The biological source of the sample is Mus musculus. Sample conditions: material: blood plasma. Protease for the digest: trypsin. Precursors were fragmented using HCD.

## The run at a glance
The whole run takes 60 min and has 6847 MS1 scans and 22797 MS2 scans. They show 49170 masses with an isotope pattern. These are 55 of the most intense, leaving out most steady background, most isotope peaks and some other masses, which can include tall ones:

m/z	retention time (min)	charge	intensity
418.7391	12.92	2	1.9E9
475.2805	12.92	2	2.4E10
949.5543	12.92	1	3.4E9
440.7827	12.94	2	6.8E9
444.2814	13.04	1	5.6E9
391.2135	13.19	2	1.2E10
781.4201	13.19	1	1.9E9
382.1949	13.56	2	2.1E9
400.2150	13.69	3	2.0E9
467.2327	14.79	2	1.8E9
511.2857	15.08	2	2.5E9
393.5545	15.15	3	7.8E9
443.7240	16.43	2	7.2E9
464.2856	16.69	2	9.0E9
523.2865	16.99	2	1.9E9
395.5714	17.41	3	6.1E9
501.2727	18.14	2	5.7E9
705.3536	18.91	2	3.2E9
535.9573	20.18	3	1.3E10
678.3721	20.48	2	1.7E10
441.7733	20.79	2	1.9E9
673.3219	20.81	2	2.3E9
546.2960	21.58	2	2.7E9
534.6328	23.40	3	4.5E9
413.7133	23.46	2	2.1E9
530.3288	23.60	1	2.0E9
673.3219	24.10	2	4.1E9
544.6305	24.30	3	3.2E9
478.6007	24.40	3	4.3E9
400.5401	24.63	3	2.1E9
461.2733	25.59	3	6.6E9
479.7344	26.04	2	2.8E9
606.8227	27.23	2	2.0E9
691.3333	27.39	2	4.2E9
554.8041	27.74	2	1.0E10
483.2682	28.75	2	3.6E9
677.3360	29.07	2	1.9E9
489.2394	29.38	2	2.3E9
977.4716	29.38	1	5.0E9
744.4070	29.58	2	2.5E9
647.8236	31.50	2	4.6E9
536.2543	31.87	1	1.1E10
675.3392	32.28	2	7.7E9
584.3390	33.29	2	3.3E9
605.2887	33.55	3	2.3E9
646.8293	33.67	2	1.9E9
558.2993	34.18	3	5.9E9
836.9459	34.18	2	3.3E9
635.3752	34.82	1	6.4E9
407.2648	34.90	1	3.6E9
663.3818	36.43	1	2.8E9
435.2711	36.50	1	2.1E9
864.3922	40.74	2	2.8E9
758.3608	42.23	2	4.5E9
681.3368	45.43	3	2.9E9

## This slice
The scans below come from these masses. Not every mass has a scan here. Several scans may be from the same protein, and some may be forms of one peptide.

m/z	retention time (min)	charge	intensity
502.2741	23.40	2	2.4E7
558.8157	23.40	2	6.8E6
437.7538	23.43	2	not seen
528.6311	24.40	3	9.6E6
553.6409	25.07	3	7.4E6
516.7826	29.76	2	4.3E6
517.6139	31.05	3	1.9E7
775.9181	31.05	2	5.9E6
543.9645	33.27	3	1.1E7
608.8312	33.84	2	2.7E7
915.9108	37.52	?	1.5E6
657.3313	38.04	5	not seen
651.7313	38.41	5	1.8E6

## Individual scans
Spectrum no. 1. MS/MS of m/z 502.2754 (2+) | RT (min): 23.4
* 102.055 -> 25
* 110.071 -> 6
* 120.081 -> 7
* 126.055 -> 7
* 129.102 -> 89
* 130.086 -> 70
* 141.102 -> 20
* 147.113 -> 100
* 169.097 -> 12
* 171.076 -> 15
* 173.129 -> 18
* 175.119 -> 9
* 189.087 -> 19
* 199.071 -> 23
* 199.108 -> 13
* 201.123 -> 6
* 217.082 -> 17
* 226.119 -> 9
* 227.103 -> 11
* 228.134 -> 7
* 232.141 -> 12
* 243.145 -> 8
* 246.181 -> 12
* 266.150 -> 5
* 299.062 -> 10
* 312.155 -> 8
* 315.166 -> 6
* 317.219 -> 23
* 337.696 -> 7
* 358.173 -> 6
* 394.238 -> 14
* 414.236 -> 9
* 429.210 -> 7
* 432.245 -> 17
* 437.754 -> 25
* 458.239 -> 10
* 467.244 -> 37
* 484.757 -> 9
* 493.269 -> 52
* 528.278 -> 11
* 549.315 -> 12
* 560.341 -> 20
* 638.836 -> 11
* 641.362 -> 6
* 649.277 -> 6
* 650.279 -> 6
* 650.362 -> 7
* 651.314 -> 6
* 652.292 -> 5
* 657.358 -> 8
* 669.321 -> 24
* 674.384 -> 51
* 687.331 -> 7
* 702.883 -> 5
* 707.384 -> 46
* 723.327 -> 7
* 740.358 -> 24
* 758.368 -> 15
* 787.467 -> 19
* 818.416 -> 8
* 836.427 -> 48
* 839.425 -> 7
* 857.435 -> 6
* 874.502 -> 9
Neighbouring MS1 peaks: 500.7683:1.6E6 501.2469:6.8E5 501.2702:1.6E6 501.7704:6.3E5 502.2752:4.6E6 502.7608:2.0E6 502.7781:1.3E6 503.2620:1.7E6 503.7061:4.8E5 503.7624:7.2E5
Ranked matches:
  ESLNKDAVK (confidence 0.99)
Annotated peaks: 102.06 a1, 129.10 y1-H2O, 130.09 y1-NH3, 147.11 y1, 173.13 internal SL-CO, 189.09 a2, 199.07 b2-H2O, 201.12 internal SL, 217.08 b2, 228.13 internal LN, 243.15 internal NK, 246.18 y2, 312.16 b3-H2O, 315.17 internal SLN, 317.22 y3, 337.70 y6^2, 358.17 internal NKD, 394.24 y7^2, 414.24 y4-H2O, 429.21 internal NKDA, 432.25 y4, 437.75 y8^2, 493.27 precursor-H2O^2, 560.34 y5, 657.36 y6-NH3, 669.32 b6-H2O, 674.38 y6, 687.33 b6, 740.36 b7-H2O, 758.37 b7, 787.47 y7, 839.43 b8-H2O, 857.44 b8, 874.50 y8

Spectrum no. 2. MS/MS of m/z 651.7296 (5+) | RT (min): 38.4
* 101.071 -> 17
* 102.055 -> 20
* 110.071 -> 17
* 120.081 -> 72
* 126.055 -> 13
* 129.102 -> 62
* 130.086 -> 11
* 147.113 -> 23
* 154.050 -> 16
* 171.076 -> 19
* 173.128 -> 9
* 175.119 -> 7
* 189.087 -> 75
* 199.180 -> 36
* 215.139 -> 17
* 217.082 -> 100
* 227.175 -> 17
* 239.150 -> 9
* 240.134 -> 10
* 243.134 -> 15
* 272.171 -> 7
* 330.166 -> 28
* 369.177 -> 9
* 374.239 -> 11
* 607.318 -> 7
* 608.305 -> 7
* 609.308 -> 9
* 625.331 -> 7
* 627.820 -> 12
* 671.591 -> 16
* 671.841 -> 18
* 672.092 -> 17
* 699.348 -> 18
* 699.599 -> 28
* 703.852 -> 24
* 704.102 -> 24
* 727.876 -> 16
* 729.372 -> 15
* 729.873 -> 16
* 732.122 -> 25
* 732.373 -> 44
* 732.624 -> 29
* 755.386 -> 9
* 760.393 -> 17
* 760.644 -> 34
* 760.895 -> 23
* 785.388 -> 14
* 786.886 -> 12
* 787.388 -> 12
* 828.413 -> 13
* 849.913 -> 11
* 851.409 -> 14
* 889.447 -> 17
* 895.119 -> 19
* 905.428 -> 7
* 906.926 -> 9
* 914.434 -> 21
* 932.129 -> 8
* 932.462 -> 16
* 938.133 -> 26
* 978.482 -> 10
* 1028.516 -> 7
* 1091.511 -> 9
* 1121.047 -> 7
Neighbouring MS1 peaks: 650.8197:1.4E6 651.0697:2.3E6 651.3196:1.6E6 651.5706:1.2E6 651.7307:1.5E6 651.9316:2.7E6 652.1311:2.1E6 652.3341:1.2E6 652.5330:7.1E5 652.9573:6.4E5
Ranked matches:
  SELLESLNKDAVKEEDSLHW(+3.99)QRPGDVQK (confidence 0.85)
Annotated peaks: 101.07 Imm-Q, 102.06 Imm-E, 110.07 Imm-H, 129.10 y1-H2O, 130.09 y1-NH3, 147.11 y1, 189.09 a2, 217.08 b2, 330.17 b3, 369.18 internal PGDV, 374.24 y3, 625.33 y6-H2O, 627.82 y10^2, 727.88 y12^2, 785.39 y13^2, 828.41 y21^3, 849.91 y14^2, 895.12 y23^3, 905.43 y15-H2O^2, 914.43 y15^2, 938.13 y24^3, 978.48 y16^2, 1121.05 y19^2

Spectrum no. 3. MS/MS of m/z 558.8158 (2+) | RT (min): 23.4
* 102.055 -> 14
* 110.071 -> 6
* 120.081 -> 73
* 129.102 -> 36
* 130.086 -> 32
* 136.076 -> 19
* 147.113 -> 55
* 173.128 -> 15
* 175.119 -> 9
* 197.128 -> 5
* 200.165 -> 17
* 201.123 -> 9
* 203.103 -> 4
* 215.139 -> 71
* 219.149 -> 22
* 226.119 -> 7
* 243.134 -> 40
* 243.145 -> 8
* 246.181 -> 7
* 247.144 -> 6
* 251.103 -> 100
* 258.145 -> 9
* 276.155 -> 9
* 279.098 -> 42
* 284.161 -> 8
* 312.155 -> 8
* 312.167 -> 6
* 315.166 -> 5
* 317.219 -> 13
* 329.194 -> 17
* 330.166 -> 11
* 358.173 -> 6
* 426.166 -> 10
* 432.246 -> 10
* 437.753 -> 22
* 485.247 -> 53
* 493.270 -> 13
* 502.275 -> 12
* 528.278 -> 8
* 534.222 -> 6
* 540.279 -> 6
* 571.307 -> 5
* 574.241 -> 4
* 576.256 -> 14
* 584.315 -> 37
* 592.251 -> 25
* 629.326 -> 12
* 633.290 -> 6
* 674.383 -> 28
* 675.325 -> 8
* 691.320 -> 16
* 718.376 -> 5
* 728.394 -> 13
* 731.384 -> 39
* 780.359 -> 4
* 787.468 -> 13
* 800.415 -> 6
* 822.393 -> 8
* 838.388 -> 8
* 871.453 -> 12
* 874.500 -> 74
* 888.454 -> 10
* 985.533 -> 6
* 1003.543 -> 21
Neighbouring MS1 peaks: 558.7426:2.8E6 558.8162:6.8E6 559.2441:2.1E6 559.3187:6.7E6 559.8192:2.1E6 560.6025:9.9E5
Compared with scan 1, this peptide measures about 113.08 Da heavier. The two peak together, so the shorter may have broken off the longer in the ion source. Shared peaks include scan 1's y1, y2, y3, y4, y6, y7, y8 and y8^2. Shifted by that mass: scan 1's b2 to 330.17 (b3 here), b6 to 800.42 (b7 here), b7 to 871.45 (b8 here).
Ranked matches:
  LESLNKDAVK (confidence 0.99)
Annotated peaks: 102.06 Imm-E, 129.10 y1-H2O, 130.09 y1-NH3, 147.11 y1, 215.14 a2, 243.13 b2, 246.18 y2, 312.16 b3-H2O, 315.17 internal SLN, 317.22 y3, 330.17 b3, 358.17 internal NKD, 432.25 y4, 437.75 y8^2, 493.27 y9-H2O^2, 502.28 y9^2, 674.38 y6, 787.47 y7, 800.42 b7, 871.45 b8, 874.50 y8, 985.53 y9-H2O, 1003.54 y9

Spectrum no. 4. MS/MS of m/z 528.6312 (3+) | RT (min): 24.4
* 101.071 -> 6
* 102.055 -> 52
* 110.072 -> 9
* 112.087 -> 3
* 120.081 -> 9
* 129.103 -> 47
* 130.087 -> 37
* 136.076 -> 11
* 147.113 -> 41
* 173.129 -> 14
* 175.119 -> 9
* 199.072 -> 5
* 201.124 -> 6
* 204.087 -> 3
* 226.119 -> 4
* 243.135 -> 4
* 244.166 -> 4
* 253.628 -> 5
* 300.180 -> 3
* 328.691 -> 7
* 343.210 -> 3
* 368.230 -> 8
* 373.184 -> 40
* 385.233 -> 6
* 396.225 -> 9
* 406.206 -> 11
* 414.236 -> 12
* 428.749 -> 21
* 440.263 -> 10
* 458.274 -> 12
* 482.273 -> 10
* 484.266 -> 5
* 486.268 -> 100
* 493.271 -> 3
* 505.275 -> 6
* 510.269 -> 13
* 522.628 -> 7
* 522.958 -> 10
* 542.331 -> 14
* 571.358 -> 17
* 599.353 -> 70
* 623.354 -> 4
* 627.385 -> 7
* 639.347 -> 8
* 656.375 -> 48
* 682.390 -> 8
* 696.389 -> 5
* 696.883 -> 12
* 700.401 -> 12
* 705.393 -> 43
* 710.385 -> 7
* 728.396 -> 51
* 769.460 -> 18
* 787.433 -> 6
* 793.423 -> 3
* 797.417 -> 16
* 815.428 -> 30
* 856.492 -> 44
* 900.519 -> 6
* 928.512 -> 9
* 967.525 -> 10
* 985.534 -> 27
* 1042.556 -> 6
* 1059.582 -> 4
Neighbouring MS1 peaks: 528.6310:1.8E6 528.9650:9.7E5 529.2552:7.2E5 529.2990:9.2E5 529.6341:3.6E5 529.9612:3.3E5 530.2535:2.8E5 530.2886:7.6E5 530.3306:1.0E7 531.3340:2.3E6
Ranked matches:
  RSELLESLNKD(-18.01)AVK (confidence 0.85)
Annotated peaks: 102.06 Imm-E, 112.09 Imm-R-NH3, 129.10 y1-H2O, 130.09 y1-NH3, 147.11 y1, 173.13 internal SL-CO, 201.12 internal SL, 226.12 internal KD(-18.01), 243.14 internal EL, 300.18 b5^2, 328.69 y6^2, 373.18 b3, 385.23 y7^2, 396.23 y4-H2O, 414.24 y4, 428.75 y8^2, 458.27 a4, 484.27 y9-H2O^2, 486.27 b4, 493.27 y9^2, 522.63 precursor-H2O^3, 522.96 precursor-NH3^3, 542.33 y5, 571.36 a5, 599.35 b5, 639.35 y6-NH3, 656.38 y6, 700.40 a6, 705.39 y13-H2O^2, 710.39 b6-H2O, 728.40 b6, 769.46 y7, 787.43 a7, 797.42 b7-H2O, 815.43 b7, 856.49 y8, 900.52 a8, 928.51 b8, 967.53 y9-H2O, 985.53 y9, 1042.56 b9

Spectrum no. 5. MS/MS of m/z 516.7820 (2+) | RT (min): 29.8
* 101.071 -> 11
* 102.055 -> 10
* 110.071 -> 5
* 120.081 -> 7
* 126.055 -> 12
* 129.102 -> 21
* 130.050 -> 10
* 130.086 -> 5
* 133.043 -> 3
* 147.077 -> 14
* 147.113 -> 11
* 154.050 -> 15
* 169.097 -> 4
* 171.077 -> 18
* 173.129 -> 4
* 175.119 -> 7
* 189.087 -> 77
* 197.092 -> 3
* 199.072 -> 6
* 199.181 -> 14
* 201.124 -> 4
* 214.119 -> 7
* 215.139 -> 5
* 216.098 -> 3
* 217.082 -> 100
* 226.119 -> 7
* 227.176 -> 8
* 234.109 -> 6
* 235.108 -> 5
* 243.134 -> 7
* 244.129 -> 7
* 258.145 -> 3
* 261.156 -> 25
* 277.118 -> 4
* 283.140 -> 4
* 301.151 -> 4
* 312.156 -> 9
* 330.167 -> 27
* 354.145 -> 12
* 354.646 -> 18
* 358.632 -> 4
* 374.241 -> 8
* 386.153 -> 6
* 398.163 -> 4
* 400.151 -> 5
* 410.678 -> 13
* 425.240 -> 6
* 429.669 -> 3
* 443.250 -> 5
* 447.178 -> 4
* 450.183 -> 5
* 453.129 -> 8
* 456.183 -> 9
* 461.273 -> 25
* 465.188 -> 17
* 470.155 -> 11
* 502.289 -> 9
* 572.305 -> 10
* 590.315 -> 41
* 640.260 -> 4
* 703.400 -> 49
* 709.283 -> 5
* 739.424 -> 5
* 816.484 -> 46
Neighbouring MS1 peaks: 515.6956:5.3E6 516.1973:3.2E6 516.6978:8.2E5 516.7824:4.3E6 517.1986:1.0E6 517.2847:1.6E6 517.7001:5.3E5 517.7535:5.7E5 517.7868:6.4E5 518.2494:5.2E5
Relative to scan 2, the neutral mass is about 2222.06 Da lighter. The peaks in common include scan 2's b2, b3 and y1.
Ranked matches:
  SELLESLNK (confidence 0.99)
Annotated peaks: 102.06 Imm-E, 129.10 y1-H2O, 130.09 y1-NH3, 147.11 y1, 173.13 internal SL-CO, 189.09 a2, 199.07 b2-H2O, 199.18 internal LL-CO, 201.12 internal SL, 215.14 internal EL-CO, 217.08 b2, 227.18 internal LL, 243.13 internal EL, 244.13 y2-NH3, 261.16 y2, 312.16 b3-H2O, 330.17 b3, 374.24 y3, 425.24 b4-H2O, 443.25 b4, 461.27 y4, 572.31 y5-H2O, 590.32 y5, 703.40 y6, 816.48 y7

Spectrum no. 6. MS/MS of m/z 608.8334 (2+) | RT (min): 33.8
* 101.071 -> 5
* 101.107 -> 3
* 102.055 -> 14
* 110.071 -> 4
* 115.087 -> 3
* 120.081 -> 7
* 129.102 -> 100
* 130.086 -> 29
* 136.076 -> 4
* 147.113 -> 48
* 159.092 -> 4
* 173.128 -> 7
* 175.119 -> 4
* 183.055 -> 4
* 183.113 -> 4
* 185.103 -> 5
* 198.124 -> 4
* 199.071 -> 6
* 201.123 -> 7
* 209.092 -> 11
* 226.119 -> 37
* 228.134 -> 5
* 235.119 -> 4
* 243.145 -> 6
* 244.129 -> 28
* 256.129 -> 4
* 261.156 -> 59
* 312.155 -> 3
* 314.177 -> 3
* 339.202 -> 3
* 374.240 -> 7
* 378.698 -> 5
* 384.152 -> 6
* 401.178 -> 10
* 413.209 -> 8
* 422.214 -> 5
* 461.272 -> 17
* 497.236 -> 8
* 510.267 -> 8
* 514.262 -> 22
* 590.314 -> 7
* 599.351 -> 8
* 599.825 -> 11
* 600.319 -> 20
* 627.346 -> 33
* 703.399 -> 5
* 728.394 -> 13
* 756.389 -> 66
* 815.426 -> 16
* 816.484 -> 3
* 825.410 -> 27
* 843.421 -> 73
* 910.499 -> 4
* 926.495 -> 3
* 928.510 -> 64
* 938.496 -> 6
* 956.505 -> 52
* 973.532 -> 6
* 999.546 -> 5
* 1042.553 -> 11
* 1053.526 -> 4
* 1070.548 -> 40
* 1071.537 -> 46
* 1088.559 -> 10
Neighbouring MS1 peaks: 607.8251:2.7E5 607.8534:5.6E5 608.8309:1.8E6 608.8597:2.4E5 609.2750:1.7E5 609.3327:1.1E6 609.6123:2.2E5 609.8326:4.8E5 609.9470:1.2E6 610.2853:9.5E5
Ranked matches:
  RS(+27.99)ELLESLNK (confidence 0.45)
  (+27.99)-RSELLESLNK (confidence 0.30)
Localization is not certain.
Annotated peaks (best match): 101.11 Imm-K, 102.06 Imm-E, 129.10 y1-H2O, 130.09 y1-NH3, 147.11 y1, 173.13 internal SL-CO, 183.11 internal SL-H2O, 201.12 internal SL, 228.13 internal LN, 243.15 y2-H2O, 244.13 y2-NH3, 261.16 y2, 314.18 b5^2, 374.24 y3, 378.70 b6^2, 384.15 b3-NH3, 401.18 b3, 413.21 b7-H2O^2, 422.21 b7^2, 461.27 y4, 497.24 b4-NH3, 514.26 b4, 590.31 y5, 599.35 a5, 599.83 precursor-H2O^2, 600.32 precursor-NH3^2, 627.35 b5, 703.40 y6, 728.39 a6, 756.39 b6, 815.43 a7, 816.48 y7, 825.41 b7-H2O, 843.42 b7, 928.51 a8, 938.50 b8-H2O, 956.51 b8, 1042.55 a9, 1053.53 b9-NH3, 1070.55 b9

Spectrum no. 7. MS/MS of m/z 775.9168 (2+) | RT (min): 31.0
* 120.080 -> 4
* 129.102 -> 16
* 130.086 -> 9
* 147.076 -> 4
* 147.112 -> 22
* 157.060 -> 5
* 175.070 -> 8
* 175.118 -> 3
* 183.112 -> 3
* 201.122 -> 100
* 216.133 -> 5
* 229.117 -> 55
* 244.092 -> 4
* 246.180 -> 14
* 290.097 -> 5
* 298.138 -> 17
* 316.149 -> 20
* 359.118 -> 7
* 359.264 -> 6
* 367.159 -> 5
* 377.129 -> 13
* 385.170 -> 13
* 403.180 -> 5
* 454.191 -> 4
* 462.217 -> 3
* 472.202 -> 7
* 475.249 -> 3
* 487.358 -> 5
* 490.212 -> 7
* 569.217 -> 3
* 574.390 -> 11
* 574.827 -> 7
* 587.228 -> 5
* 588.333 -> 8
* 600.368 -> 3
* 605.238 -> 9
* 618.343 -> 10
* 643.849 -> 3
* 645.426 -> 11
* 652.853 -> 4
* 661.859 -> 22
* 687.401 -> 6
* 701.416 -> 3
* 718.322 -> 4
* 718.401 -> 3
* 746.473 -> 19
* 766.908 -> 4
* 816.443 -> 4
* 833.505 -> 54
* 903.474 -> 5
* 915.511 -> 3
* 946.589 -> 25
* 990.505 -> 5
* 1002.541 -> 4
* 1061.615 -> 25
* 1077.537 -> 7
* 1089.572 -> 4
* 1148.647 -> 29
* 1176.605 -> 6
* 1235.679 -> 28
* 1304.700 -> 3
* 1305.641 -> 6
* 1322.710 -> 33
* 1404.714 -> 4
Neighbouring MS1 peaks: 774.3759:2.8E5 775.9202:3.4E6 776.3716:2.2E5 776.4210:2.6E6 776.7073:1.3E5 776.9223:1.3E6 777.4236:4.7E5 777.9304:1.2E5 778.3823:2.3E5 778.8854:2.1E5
Ranked matches:
  DLSSSDLSTASKIVK (confidence 0.99)
Annotated peaks: 129.10 y1-H2O, 130.09 y1-NH3, 147.08 internal SS-CO, 147.11 y1, 157.06 internal SS-H2O, 175.07 internal SS, 201.12 a2, 216.13 internal SK, 229.12 b2, 246.18 y2, 290.10 internal SSD, 298.14 b3-H2O, 316.15 b3, 359.26 y3, 377.13 internal SSSD, 385.17 b4-H2O, 403.18 b4, 462.22 a5, 472.20 b5-H2O, 487.36 y4, 490.21 b5, 574.39 y5, 574.83 y11^2, 587.23 b6-H2O, 605.24 b6, 618.34 y12^2, 645.43 y6, 652.85 y13-H2O^2, 661.86 y13^2, 718.32 b7, 718.40 y14^2, 746.47 y7, 766.91 precursor-H2O^2, 833.51 y8, 946.59 y9, 1061.62 y10, 1148.65 y11, 1235.68 y12, 1304.70 y13-H2O, 1305.64 b13, 1322.71 y13, 1404.71 b14

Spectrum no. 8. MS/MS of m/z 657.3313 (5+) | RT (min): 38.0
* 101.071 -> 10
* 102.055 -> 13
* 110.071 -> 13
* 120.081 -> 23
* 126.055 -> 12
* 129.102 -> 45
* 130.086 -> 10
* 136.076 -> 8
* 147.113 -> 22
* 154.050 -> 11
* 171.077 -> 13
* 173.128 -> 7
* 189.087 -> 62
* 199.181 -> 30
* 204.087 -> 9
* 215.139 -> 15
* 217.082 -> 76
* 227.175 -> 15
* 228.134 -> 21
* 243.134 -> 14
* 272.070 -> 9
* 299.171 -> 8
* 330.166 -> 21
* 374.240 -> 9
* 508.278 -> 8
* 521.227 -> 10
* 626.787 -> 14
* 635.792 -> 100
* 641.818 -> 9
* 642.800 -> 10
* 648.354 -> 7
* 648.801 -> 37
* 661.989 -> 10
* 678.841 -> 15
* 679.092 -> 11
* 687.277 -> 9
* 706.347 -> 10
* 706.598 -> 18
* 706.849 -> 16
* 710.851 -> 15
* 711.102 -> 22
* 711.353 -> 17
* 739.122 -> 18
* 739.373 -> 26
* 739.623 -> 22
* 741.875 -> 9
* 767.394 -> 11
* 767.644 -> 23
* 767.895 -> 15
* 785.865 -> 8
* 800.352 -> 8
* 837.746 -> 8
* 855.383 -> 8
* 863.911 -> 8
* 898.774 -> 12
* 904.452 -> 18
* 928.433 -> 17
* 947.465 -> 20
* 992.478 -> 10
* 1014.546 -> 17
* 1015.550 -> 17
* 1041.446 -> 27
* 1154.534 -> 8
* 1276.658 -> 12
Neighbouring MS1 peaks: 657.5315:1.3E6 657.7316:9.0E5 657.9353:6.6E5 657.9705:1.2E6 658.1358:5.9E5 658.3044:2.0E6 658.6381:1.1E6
Ranked matches:
  SELLESLNKDAVKEEDSLHW(+31.99)QRPGDVQK (confidence 0.35)
Annotated peaks: 101.07 Imm-Q, 102.06 Imm-E, 110.07 Imm-H, 129.10 y1-H2O, 130.09 y1-NH3, 147.11 y1, 189.09 a2, 217.08 b2, 330.17 b3, 374.24 y3, 641.82 y10^2, 661.99 y16^3, 741.88 y12^2, 837.75 y21^3, 863.91 y14^2, 904.45 y23^3, 928.43 y15^2, 947.47 y24^3, 992.48 y16^2, 1014.55 b9, 1015.55 b9 M+1

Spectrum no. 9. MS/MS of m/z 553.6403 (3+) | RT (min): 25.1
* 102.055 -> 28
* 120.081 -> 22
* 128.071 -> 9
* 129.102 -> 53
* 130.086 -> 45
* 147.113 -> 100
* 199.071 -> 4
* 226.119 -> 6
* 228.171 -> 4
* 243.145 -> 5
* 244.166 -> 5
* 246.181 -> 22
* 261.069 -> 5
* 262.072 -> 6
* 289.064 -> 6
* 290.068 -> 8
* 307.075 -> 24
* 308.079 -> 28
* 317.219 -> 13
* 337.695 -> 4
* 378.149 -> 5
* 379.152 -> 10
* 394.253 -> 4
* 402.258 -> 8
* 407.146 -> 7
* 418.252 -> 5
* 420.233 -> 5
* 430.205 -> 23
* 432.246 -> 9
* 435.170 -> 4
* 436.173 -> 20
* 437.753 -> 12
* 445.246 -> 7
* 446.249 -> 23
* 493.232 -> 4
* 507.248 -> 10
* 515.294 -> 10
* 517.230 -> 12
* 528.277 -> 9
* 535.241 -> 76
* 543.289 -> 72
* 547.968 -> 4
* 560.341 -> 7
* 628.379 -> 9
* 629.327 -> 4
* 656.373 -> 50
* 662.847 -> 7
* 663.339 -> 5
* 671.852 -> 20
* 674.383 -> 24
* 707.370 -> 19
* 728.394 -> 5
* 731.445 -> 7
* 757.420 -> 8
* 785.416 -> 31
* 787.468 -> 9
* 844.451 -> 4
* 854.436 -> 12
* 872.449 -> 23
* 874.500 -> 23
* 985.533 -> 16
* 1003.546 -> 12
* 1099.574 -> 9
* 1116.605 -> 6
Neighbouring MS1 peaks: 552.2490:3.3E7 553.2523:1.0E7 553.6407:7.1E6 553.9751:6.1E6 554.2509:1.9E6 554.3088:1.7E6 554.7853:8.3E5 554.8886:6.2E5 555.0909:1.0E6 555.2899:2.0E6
Ranked matches:
  RSE(+57.02)LLESLNKDAVK (confidence 0.35)
  (+57.02)-RSELLESLNKDAVK (confidence 0.35)
Localization is not certain.
Annotated peaks (best match): 102.06 Imm-E, 129.10 y1-H2O, 130.09 y1-NH3, 147.11 y1, 228.17 y2-H2O, 243.15 internal NK, 246.18 y2, 317.22 y3, 337.70 y6^2, 430.21 b3, 432.25 y4, 437.75 y8^2, 515.29 a4, 543.29 b4, 547.97 precursor-NH3^3, 560.34 y5, 628.38 a5, 656.37 b5, 662.85 b11-H2O^2, 663.34 b11-NH3^2, 671.85 b11^2, 674.38 y6, 707.37 b12^2, 757.42 a6, 785.42 b6, 787.47 y7, 844.45 a7, 854.44 b7-H2O, 872.45 b7, 874.50 y8, 985.53 b8, 1003.55 y9, 1099.57 b9

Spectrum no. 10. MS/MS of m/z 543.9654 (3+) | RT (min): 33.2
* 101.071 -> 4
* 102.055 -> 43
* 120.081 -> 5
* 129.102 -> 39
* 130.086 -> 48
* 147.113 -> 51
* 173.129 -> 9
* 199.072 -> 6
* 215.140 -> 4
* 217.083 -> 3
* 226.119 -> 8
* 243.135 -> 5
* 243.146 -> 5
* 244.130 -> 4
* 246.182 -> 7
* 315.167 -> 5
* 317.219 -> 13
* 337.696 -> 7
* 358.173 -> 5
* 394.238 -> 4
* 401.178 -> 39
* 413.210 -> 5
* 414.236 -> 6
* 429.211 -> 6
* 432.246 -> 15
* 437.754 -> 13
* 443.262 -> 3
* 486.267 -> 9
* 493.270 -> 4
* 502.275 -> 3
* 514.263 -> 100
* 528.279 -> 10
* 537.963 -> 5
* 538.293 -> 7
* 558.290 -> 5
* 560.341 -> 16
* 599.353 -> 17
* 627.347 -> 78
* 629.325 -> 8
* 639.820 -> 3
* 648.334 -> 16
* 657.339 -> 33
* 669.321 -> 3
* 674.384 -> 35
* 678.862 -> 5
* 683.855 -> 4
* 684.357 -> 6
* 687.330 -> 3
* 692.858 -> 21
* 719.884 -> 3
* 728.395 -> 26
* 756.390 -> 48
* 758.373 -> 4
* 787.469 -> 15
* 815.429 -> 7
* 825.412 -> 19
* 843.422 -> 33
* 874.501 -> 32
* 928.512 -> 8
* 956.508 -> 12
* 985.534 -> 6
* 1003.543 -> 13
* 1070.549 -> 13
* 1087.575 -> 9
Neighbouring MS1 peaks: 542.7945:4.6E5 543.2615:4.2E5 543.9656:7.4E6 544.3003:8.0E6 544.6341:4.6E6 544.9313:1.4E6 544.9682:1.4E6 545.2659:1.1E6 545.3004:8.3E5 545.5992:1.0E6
Ranked matches:
  RS(+27.99)ELLESLNKDAVK (confidence 0.45)
  (+27.99)-RSELLESLNKDAVK (confidence 0.40)
Localization is not certain.
Annotated peaks (best match): 102.06 Imm-E, 129.10 y1-H2O, 130.09 y1-NH3, 147.11 y1, 199.07 internal ES-H2O, 215.14 internal EL-CO, 217.08 internal ES, 243.14 internal EL, 243.15 internal NK, 244.13 internal KD, 246.18 y2, 315.17 internal SLN, 317.22 y3, 337.70 y6^2, 358.17 internal NKD, 394.24 y7^2, 401.18 b3, 413.21 b7-H2O^2, 414.24 y4-H2O, 429.21 internal NKDA, 432.25 y4, 437.75 y8^2, 443.26 internal SLNK, 486.27 a4, 493.27 y9-H2O^2, 502.28 y9^2, 514.26 b4, 537.96 precursor-H2O^3, 538.29 precursor-NH3^3, 560.34 y5, 599.35 a5, 627.35 b5, 648.33 b11-H2O^2, 657.34 b11^2, 674.38 y6, 683.86 b12-H2O^2, 684.36 b12-H2O^2 M+1, 692.86 b12^2, 728.40 y13-H2O^2, 756.39 b6, 787.47 y7, 815.43 a7, 825.41 b7-H2O, 843.42 b7, 874.50 y8, 928.51 a8, 956.51 b8, 985.53 y9-H2O, 1003.54 y9, 1070.55 b9

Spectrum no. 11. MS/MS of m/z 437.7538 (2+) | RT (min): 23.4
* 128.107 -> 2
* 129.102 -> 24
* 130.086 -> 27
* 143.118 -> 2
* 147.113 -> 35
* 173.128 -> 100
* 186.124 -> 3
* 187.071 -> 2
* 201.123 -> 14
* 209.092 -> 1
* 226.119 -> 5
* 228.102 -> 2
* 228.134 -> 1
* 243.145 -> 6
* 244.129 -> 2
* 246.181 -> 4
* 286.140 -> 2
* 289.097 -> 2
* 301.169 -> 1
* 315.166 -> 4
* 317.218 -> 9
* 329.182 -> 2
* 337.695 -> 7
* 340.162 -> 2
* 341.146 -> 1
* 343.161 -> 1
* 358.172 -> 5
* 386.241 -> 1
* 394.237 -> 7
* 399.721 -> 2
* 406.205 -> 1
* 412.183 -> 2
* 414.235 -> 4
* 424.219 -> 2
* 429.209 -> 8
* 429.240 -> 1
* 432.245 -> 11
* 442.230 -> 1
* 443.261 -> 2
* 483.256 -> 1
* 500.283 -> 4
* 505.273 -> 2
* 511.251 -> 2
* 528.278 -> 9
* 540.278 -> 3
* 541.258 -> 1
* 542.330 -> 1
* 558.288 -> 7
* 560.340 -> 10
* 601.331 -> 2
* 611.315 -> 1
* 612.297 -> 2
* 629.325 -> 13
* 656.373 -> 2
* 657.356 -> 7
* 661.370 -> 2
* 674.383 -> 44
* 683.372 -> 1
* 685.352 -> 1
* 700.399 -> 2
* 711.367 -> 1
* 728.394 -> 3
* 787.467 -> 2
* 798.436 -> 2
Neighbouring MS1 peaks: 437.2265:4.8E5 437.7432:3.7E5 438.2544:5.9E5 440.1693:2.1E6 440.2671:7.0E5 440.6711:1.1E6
Against scan 1, the neutral mass is about 129.04 Da lighter. Shared peaks include that scan's y2, y3, y4, y5, y6, y6^2, y7 and y7^2. Shifted by that mass: scan 1's b6 to 558.29 (b5 here), b7 to 629.33 (b6 here), b8 to 728.39 (b7 here).
Ranked matches:
  SLNKDAVK (confidence 0.99)
Annotated peaks: 129.10 y1-H2O, 130.09 y1-NH3, 147.11 y1, 173.13 a2, 187.07 internal DA, 201.12 b2, 228.13 internal LN, 243.15 internal NK, 244.13 internal KD, 246.18 y2, 286.14 internal DAV, 315.17 b3, 317.22 y3, 329.18 y6-NH3^2, 337.70 y6^2, 358.17 internal NKD, 394.24 y7^2, 414.24 y4-H2O, 429.21 internal NKDA, 429.24 precursor-NH3^2, 432.25 y4, 443.26 b4, 540.28 b5-H2O, 541.26 b5-NH3, 542.33 y5-H2O, 558.29 b5, 560.34 y5, 601.33 a6, 611.32 b6-H2O, 612.30 b6-NH3, 629.33 b6, 656.37 y6-H2O, 657.36 y6-NH3, 674.38 y6, 700.40 a7, 711.37 b7-NH3, 728.39 b7, 787.47 y7

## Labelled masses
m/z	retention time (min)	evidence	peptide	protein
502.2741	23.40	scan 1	ESLNKDAVK	Pzp
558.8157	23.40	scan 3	LESLNKDAVK	Pzp
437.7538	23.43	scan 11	SLNKDAVK	Pzp
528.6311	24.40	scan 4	RSELLESLNKD(-18.01)AVK	Pzp
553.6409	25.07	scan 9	RSE(+57.02)LLESLNKDAVK (only a guess)	Pzp, if the peptide is right
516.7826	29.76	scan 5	SELLESLNK	Pzp
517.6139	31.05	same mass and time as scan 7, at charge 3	DLSSSDLSTASKIVK	Pzp
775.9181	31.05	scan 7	DLSSSDLSTASKIVK	Pzp
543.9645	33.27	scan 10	RS(+27.99)ELLESLNKDAVK (site uncertain)	Pzp
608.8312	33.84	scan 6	RS(+27.99)ELLESLNK (only a guess)	Pzp, if the peptide is right
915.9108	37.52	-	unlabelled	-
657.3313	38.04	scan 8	SELLESLNKDAVKEEDSLHW(+31.99)QRPGDVQK (only a guess)	Pzp, if the peptide is right
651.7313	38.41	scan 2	SELLESLNKDAVKEEDSLHW(+3.99)QRPGDVQK	Pzp

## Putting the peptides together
- Scans 1, 2, 3, 4, 5, 7, 10 and 11: 7 peptides of Pregnancy zone protein (Pzp, Q61838). These scans cover residues 1175-1203 and 1240-1254 of its 1495 residues. Scans 6, 8 and 9 may belong here too.